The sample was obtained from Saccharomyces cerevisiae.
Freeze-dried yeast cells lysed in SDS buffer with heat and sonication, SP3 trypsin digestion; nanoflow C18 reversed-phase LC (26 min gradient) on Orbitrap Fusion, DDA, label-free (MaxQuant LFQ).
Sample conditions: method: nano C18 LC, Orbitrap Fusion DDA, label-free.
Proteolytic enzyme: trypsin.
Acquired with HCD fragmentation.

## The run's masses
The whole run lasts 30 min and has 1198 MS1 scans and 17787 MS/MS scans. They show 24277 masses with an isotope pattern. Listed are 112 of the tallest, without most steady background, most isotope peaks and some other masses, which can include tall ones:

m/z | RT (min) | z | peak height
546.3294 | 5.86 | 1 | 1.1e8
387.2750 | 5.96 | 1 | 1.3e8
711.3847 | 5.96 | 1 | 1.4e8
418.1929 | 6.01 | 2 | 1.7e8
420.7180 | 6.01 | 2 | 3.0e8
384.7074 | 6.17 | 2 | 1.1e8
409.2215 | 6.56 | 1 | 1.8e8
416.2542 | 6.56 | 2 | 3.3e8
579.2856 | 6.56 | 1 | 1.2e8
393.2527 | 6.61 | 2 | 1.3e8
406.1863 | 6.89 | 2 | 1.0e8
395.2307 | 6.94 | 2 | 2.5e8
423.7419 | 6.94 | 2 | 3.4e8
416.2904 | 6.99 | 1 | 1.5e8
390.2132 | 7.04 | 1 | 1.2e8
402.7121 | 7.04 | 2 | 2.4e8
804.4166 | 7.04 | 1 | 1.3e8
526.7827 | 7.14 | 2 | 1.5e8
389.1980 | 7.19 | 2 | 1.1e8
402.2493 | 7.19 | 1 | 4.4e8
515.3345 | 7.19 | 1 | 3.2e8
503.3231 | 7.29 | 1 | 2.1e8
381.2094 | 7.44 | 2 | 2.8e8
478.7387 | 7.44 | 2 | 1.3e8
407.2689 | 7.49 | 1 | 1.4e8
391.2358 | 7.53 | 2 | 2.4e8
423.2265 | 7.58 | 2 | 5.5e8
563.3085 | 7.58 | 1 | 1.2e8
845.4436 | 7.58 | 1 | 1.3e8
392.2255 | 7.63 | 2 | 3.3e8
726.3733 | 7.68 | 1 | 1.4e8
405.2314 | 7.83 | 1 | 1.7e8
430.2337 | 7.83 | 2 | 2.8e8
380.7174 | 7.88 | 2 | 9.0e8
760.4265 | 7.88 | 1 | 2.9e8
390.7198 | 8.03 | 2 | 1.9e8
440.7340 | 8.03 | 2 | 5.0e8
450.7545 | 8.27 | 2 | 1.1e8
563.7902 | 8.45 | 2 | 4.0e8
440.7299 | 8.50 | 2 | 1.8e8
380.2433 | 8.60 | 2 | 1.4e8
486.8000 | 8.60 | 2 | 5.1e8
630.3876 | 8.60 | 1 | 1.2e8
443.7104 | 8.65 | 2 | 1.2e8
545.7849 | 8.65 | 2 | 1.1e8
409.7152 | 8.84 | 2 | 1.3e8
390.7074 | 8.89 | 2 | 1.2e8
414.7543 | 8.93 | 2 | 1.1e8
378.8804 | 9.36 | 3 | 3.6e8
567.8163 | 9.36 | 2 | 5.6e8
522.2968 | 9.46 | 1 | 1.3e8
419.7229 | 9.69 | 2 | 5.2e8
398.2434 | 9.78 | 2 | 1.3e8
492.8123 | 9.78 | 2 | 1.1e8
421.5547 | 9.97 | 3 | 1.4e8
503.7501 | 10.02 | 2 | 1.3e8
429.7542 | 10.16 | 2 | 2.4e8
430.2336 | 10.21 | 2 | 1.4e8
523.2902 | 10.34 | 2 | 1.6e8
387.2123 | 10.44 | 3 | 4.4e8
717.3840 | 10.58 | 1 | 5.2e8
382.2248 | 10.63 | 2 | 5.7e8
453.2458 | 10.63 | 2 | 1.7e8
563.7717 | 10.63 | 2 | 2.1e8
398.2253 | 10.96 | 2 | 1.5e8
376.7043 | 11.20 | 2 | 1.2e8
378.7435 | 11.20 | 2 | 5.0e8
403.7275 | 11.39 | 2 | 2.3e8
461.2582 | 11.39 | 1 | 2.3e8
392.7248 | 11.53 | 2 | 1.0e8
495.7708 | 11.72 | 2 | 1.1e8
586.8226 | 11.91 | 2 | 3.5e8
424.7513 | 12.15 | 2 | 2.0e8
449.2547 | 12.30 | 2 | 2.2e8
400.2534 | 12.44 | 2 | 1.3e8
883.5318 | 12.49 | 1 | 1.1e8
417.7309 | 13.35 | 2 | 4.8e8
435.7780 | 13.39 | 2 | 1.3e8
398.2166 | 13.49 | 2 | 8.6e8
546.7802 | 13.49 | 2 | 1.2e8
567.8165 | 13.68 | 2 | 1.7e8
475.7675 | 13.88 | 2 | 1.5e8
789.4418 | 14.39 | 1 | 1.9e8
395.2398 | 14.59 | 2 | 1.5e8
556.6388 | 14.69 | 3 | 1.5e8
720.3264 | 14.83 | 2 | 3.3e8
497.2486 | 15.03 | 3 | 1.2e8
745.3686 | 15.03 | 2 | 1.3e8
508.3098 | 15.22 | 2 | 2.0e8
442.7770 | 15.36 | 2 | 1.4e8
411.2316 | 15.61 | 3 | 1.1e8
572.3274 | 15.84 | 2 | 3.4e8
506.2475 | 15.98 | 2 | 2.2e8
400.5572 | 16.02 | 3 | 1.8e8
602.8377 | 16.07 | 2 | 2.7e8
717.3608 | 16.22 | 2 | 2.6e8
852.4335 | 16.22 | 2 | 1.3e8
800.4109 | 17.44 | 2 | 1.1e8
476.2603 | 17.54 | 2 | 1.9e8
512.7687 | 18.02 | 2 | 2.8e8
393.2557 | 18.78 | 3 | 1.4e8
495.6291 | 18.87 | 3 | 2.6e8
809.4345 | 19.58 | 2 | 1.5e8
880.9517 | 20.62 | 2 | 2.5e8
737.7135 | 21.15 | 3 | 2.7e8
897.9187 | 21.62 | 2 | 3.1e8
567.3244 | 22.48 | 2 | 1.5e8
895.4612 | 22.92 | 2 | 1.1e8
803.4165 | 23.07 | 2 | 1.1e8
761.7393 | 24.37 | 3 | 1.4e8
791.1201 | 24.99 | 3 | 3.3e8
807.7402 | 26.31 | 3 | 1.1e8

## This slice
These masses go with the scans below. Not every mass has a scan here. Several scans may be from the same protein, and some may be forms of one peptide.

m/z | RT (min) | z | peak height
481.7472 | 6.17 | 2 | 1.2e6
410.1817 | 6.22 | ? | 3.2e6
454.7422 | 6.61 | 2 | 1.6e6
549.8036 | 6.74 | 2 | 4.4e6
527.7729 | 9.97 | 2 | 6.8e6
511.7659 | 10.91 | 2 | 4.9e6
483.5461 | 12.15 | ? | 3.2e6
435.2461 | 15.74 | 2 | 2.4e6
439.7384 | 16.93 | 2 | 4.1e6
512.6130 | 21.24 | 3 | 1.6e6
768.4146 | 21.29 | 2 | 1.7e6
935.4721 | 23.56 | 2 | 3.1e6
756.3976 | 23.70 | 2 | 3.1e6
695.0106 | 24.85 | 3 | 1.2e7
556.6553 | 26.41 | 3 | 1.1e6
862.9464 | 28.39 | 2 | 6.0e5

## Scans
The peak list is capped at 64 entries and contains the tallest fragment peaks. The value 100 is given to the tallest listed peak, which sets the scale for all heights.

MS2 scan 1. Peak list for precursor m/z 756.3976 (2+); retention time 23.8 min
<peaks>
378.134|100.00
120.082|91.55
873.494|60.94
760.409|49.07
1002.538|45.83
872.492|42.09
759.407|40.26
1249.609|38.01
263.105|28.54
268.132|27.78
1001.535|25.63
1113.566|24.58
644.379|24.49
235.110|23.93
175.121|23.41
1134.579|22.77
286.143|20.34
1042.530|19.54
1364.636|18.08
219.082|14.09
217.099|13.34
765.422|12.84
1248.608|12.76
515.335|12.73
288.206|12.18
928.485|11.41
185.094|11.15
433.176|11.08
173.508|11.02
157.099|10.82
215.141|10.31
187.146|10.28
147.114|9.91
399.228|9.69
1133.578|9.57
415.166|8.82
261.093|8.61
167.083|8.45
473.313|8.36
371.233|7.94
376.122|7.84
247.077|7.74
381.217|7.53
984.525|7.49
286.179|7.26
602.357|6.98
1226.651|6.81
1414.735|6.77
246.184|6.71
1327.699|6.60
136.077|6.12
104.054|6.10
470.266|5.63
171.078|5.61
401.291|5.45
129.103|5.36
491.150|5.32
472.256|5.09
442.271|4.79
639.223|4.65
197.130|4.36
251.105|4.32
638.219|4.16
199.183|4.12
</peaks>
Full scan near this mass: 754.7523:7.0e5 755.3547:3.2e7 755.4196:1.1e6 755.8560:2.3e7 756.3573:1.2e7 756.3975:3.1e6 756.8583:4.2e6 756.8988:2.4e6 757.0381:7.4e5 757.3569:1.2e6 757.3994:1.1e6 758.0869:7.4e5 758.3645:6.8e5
Possible peptides:
* PSTLANYYENLVK 99%
Identified fragments: 129.10 y_1-H2O; 136.08 immonium Y; 147.11 y_1; 157.10 a_2; 167.08 b_2-H2O; 185.09 b_2; 246.18 y_2; 268.13 b_3-H2O; 286.14 b_3; 286.18 TLA internal; 371.23 a_4; 381.22 b_4-H2O; 399.23 b_4; 442.27 a_5; 470.27 b_5; 473.31 y_4; 602.36 y_5; 765.42 y_6; 928.49 y_7; 1042.53 y_8; 1113.57 y_9; 1226.65 y_10; 1248.61 b_11-H2O; 1327.70 y_11; 1414.74 y_12

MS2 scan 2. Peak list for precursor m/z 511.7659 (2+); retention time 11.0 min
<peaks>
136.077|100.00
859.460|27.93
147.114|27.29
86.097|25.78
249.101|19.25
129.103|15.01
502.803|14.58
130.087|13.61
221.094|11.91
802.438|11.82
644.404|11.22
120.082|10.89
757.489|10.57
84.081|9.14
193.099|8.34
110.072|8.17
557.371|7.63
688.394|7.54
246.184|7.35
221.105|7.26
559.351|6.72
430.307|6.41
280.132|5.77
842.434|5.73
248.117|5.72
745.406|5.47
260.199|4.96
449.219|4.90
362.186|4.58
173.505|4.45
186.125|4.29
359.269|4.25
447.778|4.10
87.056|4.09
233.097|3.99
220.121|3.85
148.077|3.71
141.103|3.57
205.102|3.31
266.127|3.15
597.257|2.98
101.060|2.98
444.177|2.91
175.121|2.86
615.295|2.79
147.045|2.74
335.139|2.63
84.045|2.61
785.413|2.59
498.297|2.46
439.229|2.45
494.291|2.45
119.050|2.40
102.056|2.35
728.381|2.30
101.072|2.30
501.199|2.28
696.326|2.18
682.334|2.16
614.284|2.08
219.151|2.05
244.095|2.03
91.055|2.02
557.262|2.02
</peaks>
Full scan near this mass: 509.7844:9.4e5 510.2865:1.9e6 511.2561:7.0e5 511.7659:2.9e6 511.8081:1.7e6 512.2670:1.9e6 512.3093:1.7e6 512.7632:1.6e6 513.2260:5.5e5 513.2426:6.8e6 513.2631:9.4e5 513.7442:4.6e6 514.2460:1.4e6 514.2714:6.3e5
Possible peptides:
* YGNEEALVK 99%
Identified fragments: 84.05 immonium E-H2O; 84.08 immonium K-NH3; 86.10 immonium L/I; 87.06 immonium N; 102.06 immonium E; 129.10 y_1-H2O; 130.09 y_1-NH3; 136.08 immonium Y; 147.11 y_1; 193.10 a_2; 221.09 b_2; 244.10 NE internal; 246.18 y_2; 335.14 b_3; 359.27 y_3; 430.31 y_4; 444.18 NEEA internal; 559.35 y_5; 688.39 y_6; 785.41 y_7-NH3; 802.44 y_7; 842.43 y_8-NH3; 859.46 y_8

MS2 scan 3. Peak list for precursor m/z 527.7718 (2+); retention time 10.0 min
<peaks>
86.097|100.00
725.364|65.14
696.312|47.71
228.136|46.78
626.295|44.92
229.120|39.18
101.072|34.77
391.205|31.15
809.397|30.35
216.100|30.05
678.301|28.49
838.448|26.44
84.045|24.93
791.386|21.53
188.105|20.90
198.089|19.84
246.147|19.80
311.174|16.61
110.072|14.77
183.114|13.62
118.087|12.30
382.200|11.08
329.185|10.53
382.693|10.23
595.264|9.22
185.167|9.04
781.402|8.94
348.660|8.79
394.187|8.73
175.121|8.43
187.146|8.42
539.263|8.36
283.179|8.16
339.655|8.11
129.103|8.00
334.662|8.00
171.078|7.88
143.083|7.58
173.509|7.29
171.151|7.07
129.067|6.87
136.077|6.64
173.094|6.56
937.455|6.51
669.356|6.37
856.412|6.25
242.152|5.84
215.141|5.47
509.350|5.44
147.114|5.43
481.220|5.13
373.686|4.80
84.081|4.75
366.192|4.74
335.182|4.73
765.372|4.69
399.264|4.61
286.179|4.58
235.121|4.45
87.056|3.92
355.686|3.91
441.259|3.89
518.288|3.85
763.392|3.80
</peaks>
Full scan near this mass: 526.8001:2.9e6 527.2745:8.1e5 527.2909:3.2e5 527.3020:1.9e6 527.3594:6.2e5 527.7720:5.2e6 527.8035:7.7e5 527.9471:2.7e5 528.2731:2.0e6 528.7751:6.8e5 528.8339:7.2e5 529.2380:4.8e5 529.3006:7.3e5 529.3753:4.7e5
Possible peptides:
* AGAGHSNTLQV 99%
Identified fragments: 84.05 immonium Q-NH3; 86.10 immonium L/I; 87.06 immonium N; 101.07 a_2; 110.07 immonium H; 118.09 y_1; 129.07 b_2; 187.15 TL-CO internal; 188.11 NT-CO internal; 198.09 NT-H2O internal; 215.14 TL internal; 216.10 NT internal; 228.14 y_2-H2O; 229.12 y_2-NH3; 242.15 LQ internal; 246.15 y_2; 311.17 NTL-H2O internal; 329.19 NTL internal; 339.66 b_8-H2O++; 348.66 b_8++; 366.19 a_5; 394.19 b_5; 481.22 b_6; 595.26 b_7; 678.30 b_8-H2O; 696.31 b_8; 781.40 a_9; 791.39 b_9-H2O; 809.40 b_9; 937.46 b_10

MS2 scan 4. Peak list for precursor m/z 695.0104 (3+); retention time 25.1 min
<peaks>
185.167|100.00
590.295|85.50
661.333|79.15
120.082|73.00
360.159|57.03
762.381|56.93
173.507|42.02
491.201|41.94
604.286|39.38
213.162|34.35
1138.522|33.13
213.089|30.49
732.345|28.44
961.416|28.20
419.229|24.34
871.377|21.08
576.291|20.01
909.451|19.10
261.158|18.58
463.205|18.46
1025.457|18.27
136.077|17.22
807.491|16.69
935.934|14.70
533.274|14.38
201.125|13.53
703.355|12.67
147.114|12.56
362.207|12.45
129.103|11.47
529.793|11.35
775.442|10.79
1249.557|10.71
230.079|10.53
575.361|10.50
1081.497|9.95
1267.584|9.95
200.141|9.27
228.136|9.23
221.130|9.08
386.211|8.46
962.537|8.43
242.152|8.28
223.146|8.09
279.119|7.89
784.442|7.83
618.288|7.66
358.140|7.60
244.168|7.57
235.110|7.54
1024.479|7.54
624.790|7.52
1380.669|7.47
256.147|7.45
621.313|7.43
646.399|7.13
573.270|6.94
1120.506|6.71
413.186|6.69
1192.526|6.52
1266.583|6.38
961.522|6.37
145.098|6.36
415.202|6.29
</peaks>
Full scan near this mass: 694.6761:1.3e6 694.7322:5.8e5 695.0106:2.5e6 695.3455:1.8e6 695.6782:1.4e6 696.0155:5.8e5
Possible peptides:
* SDRPWNDPGPWEAPAFLK 90%
Identified fragments: 120.08 immonium F; 129.10 y_1-H2O; 147.11 y_1; 529.79 y_9++; 575.36 y_5; 646.40 y_6; 775.44 y_7; 871.38 b_7; 961.52 y_8; 1025.46 b_9

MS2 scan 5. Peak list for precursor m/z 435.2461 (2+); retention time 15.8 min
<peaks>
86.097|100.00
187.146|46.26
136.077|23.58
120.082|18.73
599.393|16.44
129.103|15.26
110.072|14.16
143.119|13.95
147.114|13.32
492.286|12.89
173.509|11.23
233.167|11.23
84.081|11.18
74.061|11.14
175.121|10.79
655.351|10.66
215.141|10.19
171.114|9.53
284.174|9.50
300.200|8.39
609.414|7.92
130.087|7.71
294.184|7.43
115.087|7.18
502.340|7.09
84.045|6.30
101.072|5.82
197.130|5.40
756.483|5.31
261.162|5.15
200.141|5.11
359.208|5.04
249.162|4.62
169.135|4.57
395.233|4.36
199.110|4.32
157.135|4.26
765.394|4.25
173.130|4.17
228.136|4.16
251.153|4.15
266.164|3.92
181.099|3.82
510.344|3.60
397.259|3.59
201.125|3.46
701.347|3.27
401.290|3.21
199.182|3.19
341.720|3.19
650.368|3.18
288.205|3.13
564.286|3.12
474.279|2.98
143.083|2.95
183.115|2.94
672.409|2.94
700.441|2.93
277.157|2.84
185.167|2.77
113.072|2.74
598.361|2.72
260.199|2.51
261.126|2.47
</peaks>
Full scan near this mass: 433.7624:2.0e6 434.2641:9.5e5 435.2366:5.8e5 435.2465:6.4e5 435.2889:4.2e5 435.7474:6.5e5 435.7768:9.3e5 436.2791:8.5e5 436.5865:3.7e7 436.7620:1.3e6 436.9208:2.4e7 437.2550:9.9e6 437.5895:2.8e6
Possible peptides:
* TLYPTFK 99%
Identified fragments: 74.06 a_1; 84.08 immonium K-NH3; 86.10 immonium L/I; 120.08 immonium F; 129.10 y_1-H2O; 130.09 y_1-NH3; 136.08 immonium Y; 147.11 y_1; 171.11 PT-CO internal; 181.10 PT-H2O internal; 187.15 a_2; 197.13 b_2-H2O; 199.11 PT internal; 215.14 b_2; 261.13 YP internal; 277.16 y_2-NH3; 294.18 y_2; 395.23 y_3; 474.28 y_4-H2O; 492.29 y_4; 655.35 y_5

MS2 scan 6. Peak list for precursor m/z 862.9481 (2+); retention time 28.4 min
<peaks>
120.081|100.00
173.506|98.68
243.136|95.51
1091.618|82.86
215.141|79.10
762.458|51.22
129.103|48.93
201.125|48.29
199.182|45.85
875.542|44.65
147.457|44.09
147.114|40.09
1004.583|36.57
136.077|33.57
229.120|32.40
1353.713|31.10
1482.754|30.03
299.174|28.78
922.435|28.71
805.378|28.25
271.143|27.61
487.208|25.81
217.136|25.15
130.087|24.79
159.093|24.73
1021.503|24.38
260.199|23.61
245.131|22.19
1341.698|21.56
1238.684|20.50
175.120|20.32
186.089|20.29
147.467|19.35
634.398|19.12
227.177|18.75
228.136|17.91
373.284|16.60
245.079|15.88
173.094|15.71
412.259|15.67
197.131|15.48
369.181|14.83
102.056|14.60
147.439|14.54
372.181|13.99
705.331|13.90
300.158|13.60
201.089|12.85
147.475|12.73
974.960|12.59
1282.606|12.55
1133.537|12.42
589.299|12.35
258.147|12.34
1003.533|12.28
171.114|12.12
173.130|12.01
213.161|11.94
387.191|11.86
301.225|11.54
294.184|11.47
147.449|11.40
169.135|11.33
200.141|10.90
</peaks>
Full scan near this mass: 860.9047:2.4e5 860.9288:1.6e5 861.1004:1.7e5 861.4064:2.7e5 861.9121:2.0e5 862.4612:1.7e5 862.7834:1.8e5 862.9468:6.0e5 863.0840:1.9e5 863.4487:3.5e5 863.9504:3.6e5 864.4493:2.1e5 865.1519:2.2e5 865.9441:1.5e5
Possible peptides:
* LEEDFSEIQNFIIK 99%
Identified fragments: 102.06 immonium E; 120.08 immonium F; 129.10 y_1-H2O; 130.09 y_1-NH3; 147.11 y_1; 199.18 II-CO internal; 215.14 a_2; 227.18 II internal; 243.14 b_2; 245.08 ED internal; 260.20 y_2; 372.18 b_3; 373.28 y_3; 487.21 b_4; 634.40 y_5; 762.46 y_6; 875.54 y_7; 1004.58 y_8; 1091.62 y_9; 1238.68 y_10; 1353.71 y_11; 1482.75 y_12

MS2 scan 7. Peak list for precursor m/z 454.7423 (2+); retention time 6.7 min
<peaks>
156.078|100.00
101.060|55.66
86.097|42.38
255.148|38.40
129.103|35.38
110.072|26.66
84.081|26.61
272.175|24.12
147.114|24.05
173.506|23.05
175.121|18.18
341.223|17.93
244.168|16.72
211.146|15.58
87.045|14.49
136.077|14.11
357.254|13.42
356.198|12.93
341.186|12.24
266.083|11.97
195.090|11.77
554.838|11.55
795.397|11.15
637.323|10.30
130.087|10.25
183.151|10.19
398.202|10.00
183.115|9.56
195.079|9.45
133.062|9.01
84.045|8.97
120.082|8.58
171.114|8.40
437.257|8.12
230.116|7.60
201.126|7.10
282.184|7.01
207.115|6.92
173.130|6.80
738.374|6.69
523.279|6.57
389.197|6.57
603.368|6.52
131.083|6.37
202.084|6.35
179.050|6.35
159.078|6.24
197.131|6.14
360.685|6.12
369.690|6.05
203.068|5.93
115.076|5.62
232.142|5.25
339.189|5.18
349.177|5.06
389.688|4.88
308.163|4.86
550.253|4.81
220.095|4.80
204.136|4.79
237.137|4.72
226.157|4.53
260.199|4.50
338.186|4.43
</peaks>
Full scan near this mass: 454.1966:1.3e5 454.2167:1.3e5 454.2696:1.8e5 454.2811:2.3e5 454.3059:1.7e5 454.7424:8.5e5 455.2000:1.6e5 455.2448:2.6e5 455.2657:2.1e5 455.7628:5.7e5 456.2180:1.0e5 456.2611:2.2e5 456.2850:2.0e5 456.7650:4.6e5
Possible peptides:
* LGTNNHPR 99%
Identified fragments: 86.10 immonium L/I; 110.07 immonium H; 171.11 b_2; 175.12 y_1; 244.17 a_3; 255.15 y_2-NH3; 272.18 y_2; 360.69 y_6-H2O++; 369.69 y_6++; 389.20 y_7-H2O++; 389.69 y_7-NH3++; 398.20 y_7++; 523.28 y_4; 637.32 y_5; 738.37 y_6; 795.40 y_7

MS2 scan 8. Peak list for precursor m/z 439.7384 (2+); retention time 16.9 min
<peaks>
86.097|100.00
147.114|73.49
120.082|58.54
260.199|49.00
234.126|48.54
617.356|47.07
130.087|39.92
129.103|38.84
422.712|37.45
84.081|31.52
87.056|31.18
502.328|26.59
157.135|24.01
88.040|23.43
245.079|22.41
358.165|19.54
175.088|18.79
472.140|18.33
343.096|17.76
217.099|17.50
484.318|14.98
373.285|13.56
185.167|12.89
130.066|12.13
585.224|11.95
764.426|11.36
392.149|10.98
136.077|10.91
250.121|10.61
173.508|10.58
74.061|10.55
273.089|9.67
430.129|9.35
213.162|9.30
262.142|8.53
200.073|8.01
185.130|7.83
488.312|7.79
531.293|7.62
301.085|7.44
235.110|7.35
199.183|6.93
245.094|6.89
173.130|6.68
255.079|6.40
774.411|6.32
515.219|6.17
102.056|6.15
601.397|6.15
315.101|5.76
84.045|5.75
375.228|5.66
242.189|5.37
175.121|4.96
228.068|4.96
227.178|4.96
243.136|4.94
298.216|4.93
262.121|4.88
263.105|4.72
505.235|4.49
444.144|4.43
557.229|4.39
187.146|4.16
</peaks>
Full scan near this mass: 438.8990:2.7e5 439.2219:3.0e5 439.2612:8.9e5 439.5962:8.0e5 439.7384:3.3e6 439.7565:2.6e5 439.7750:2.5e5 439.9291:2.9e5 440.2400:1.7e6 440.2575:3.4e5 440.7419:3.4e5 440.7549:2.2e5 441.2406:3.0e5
Possible peptides:
* NFDEILK 99%
Identified fragments: 84.05 immonium E-H2O; 84.08 immonium K-NH3; 86.10 immonium L/I; 87.06 a_1; 88.04 immonium D; 102.06 immonium E; 120.08 immonium F; 129.10 y_1-H2O; 130.09 y_1-NH3; 147.11 y_1; 199.18 IL-CO internal; 227.18 IL internal; 234.13 a_2; 235.11 FD-CO internal; 242.19 y_2-H2O; 243.14 EI internal; 245.08 DE internal; 245.09 b_2-NH3; 260.20 y_2; 262.12 b_2; 263.11 FD internal; 358.17 DEI internal; 373.29 y_3; 392.15 FDE internal; 484.32 y_4-H2O; 502.33 y_4; 505.24 FDEI internal; 617.36 y_5; 764.43 y_6

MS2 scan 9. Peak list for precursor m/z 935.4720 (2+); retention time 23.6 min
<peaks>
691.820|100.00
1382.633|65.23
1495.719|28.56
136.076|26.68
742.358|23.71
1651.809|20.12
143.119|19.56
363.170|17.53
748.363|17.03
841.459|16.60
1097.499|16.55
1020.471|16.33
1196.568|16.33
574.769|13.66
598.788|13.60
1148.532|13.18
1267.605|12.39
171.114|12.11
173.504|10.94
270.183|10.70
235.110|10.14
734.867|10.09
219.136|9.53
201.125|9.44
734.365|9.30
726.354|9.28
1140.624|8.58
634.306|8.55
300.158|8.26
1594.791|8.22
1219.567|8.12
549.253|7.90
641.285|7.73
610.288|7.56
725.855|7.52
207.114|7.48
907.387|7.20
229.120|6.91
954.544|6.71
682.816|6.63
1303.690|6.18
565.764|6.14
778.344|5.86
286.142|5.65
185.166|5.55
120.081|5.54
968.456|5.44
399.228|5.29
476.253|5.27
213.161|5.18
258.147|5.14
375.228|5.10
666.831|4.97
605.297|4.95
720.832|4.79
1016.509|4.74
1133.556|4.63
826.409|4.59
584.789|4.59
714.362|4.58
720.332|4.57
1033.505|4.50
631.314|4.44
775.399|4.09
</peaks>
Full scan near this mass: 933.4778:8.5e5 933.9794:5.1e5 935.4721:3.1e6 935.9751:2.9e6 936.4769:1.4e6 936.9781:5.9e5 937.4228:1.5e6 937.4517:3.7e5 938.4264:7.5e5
Possible peptides:
* YAQIEHPEEVADLVGIS 99%
Identified fragments: 136.08 immonium Y; 143.12 VA-CO internal; 171.11 VA internal; 185.17 LV-CO internal; 201.13 y_2-H2O; 207.11 a_2; 213.16 LV internal; 219.14 y_2; 229.12 EV internal; 235.11 b_2; 258.15 y_3-H2O; 270.18 LVG internal; 286.14 VAD internal; 300.16 EVA internal; 363.17 b_3; 375.23 y_4; 399.23 VADL internal; 476.25 b_4; 549.25 b_9++; 598.79 b_10++; 605.30 b_5; 634.31 b_11++; 641.29 PEEVAD internal; 682.82 b_12-H2O++; 691.82 b_12++; 714.36 a_6; 742.36 b_6; 748.36 b_13++; 826.41 b_15++; 968.46 b_8; 1097.50 b_9; 1196.57 b_10; 1267.61 b_11; 1382.63 b_12; 1495.72 b_13; 1594.79 b_14; 1651.81 b_15

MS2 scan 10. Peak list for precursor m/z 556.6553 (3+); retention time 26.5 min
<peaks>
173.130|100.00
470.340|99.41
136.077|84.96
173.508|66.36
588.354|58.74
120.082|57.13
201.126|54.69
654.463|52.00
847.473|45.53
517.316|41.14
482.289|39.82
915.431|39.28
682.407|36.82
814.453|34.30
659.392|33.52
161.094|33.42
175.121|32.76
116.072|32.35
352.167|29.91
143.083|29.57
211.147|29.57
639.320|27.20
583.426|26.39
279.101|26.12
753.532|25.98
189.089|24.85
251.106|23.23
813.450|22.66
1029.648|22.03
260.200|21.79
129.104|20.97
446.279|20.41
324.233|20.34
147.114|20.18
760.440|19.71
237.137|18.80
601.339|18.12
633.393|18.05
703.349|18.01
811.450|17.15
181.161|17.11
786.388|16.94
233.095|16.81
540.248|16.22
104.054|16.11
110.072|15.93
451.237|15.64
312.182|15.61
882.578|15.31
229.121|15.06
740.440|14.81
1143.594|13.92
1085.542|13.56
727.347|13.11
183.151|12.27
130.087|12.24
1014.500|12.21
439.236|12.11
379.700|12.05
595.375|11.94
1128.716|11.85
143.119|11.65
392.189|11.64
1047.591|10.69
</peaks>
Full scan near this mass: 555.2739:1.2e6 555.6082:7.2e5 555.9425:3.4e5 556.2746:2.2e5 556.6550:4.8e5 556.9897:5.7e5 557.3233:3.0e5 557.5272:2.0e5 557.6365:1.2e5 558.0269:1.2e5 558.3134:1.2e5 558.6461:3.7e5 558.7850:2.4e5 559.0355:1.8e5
Possible peptides:
* STDVHVFEVALPLIK 99%
Identified fragments: 110.07 immonium H; 120.08 immonium F; 129.10 y_1-H2O; 130.09 y_1-NH3; 147.11 y_1; 161.09 a_2; 189.09 b_2; 260.20 y_2; 324.23 LPL internal; 352.17 DVH internal; 451.24 DVHV internal; 470.34 y_4; 540.25 b_5; 583.43 y_5; 633.39 y_11++; 639.32 b_6; 654.46 y_6; 740.44 y_13++; 753.53 y_7; 786.39 b_7; 882.58 y_8; 915.43 b_8; 1014.50 b_9; 1029.65 y_9; 1085.54 b_10; 1128.72 y_10

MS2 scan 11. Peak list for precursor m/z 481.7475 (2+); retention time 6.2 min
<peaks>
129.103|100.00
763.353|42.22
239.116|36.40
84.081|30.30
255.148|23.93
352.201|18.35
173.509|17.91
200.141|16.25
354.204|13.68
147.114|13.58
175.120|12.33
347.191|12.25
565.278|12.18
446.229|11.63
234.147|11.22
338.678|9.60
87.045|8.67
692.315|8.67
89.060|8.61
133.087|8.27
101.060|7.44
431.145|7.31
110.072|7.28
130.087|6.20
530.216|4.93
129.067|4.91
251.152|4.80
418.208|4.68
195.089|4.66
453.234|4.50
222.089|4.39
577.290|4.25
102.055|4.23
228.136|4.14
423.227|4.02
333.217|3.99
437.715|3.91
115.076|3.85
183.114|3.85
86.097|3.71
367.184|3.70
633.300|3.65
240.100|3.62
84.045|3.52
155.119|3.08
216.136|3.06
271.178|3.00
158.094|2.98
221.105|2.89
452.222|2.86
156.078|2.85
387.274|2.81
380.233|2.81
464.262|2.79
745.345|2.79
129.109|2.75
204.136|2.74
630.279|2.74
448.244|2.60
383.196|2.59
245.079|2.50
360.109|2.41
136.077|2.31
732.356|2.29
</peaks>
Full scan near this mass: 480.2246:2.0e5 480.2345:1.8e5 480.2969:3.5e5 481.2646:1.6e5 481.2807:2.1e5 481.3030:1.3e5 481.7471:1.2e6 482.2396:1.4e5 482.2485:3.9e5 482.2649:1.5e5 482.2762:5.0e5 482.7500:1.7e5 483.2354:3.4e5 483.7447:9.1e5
Possible peptides:
* AKADEDVSK 99%
Identified fragments: 84.05 immonium E-H2O; 84.08 immonium K-NH3; 102.06 immonium E; 129.10 y_1-H2O; 130.09 y_1-NH3; 147.11 y_1; 183.11 b_2-NH3; 200.14 b_2; 216.14 y_2-H2O; 234.15 y_2; 271.18 b_3; 333.22 y_3; 360.11 DED internal; 431.15 ADED internal; 437.72 y_8-NH3++; 446.23 y_8++; 448.24 y_4; 577.29 y_5; 630.28 b_6; 692.32 y_6; 745.35 y_7-H2O; 763.35 y_7

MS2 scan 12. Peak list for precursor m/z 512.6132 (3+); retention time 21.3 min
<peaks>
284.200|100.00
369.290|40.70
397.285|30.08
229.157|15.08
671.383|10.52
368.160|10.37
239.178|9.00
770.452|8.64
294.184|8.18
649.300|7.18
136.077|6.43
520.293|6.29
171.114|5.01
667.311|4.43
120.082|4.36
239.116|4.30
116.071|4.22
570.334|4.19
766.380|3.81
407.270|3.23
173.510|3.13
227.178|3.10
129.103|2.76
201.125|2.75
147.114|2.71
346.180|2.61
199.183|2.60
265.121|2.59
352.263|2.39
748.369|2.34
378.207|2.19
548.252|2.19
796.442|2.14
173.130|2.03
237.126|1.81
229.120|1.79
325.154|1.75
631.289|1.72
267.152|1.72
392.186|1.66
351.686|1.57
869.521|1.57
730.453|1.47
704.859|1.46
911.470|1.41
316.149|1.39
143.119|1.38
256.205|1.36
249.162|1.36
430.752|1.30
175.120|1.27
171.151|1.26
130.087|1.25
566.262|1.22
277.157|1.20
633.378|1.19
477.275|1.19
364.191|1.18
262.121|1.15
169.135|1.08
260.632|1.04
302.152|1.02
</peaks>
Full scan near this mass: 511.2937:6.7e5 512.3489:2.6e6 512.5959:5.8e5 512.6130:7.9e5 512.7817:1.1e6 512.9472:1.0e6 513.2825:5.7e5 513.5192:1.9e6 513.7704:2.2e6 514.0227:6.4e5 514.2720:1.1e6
Possible peptides:
* THEPTTVVTYLFK 99%
Identified fragments: 120.08 immonium F; 129.10 y_1-H2O; 130.09 y_1-NH3; 136.08 immonium Y; 147.11 y_1; 239.12 b_2; 277.16 y_2-NH3; 294.18 y_2; 325.15 b_6-H2O++; 346.18 VTY-H2O internal; 364.19 VTY internal; 368.16 b_3; 378.21 TYL internal; 407.27 y_3; 477.28 y_8-NH3++; 548.25 b_5-H2O; 566.26 b_5; 570.33 y_4; 649.30 b_6-H2O; 667.31 b_6; 671.38 y_5; 748.37 b_7-H2O; 766.38 b_7; 770.45 y_6; 869.52 y_7

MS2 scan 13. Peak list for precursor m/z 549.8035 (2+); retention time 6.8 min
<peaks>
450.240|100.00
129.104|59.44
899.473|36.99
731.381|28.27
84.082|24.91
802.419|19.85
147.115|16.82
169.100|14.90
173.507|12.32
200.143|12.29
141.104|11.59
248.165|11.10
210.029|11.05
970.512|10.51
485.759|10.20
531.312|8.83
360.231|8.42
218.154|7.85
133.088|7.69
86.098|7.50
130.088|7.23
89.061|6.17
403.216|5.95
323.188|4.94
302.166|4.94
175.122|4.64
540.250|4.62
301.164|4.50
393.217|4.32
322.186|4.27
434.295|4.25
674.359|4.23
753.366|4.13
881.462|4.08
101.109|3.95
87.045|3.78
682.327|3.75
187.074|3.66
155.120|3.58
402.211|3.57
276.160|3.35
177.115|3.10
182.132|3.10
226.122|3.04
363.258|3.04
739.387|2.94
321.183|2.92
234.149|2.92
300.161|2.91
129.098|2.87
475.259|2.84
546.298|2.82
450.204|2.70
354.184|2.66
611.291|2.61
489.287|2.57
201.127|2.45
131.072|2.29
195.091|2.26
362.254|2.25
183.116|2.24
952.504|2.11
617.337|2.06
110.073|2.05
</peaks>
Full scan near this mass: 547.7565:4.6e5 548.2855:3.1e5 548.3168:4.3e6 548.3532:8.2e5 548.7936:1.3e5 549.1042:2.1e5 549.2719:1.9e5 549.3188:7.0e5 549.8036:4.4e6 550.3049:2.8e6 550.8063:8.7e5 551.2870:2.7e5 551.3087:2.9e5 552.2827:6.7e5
Possible peptides:
* KAPAGGAADAAAK 99%
Identified fragments: 84.08 immonium K-NH3; 101.11 a_1; 129.10 y_1-H2O; 130.09 y_1-NH3; 141.10 AP-CO internal; 147.12 y_1; 169.10 AP internal; 182.13 b_2-H2O; 183.12 b_2-NH3; 187.07 AD internal; 200.14 b_2; 201.13 y_2-NH3; 218.15 y_2; 226.12 PAG internal; 354.18 PAGGA internal; 360.23 y_4; 450.24 y_11++; 475.26 y_5; 485.76 y_12++; 546.30 y_6; 617.34 y_7; 674.36 y_8; 731.38 y_9; 739.39 b_9; 802.42 y_10; 881.46 b_11; 899.47 y_11; 952.50 b_12; 970.51 y_12

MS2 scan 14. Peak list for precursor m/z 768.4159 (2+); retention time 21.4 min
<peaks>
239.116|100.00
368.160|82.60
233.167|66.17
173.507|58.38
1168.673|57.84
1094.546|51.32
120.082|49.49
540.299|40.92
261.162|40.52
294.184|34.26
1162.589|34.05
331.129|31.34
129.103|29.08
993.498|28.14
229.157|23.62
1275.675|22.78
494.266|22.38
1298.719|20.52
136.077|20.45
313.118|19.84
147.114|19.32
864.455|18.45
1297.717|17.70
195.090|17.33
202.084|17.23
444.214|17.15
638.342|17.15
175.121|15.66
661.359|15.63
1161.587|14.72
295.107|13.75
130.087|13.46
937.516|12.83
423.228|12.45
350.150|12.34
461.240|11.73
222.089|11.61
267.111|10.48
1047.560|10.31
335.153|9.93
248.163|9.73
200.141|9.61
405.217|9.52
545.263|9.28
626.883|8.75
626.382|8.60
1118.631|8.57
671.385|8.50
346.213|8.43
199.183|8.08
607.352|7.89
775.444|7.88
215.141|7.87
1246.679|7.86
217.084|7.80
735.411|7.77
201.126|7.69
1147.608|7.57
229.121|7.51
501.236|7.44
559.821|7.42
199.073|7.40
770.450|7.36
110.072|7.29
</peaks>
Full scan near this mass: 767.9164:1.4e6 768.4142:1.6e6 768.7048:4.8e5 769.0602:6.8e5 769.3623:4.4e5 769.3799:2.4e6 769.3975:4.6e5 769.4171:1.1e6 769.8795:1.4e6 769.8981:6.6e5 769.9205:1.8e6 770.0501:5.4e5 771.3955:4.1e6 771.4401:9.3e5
The same neutral mass as scan 12, in a different charge state and at about the same time. Shared peaks include scan 12's b_2, b_3, y_1, y_2, y_5 and y_6.
Possible peptides:
* THEPTTVVTYLFK 99%
Identified fragments: 110.07 immonium H; 120.08 immonium F; 129.10 y_1-H2O; 130.09 y_1-NH3; 136.08 immonium Y; 147.11 y_1; 239.12 b_2; 294.18 y_2; 350.15 b_3-H2O; 368.16 b_3; 671.39 y_5; 770.45 y_6; 1168.67 y_10; 1297.72 y_11; 1298.72 y_11 isotope

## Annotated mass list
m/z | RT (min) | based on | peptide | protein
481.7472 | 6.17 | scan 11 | AKADEDVSK | ARC1
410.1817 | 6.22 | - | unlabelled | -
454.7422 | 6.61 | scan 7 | LGTNNHPR | LYS4
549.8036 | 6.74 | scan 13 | KAPAGGAADAAAK | ARC1
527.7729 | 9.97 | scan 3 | AGAGHSNTLQV | CDC19
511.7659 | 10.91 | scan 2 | YGNEEALVK | YDR341C
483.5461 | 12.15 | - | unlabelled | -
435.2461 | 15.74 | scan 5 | TLYPTFK | CKA2
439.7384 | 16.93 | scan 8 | NFDEILK | CDC19
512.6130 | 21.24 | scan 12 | THEPTTVVTYLFK | YDR341C
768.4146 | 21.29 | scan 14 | THEPTTVVTYLFK | YDR341C
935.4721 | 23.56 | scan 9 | YAQIEHPEEVADLVGIS | YDR341C
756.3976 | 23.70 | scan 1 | PSTLANYYENLVK | RPG1
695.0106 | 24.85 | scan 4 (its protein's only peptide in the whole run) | SDRPWNDPGPWEAPAFLK | SUL2 (rests on one peptide)
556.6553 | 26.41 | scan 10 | STDVHVFEVALPLIK | ARC1
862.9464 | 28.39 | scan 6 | LEEDFSEIQNFIIK | VTC2

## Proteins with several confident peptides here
- Scans 2, 9, 12 and 14: 3 peptides of Arginine--tRNA ligase, cytoplasmic (YDR341C, Q05506). These scans cover residues 206-214, 440-456 and 544-556 of its 607 residues.
- Scans 3 and 8: 2 peptides of Pyruvate kinase 1 (CDC19, P00549). These scans cover residues 249-255 and 487-497 of its 500 residues.
- Scans 10, 11 and 13: 3 peptides of tRNA-aminoacylation cofactor ARC1 (ARC1, P46672). These scans cover residues 65-79 and 135-154 of its 376 residues.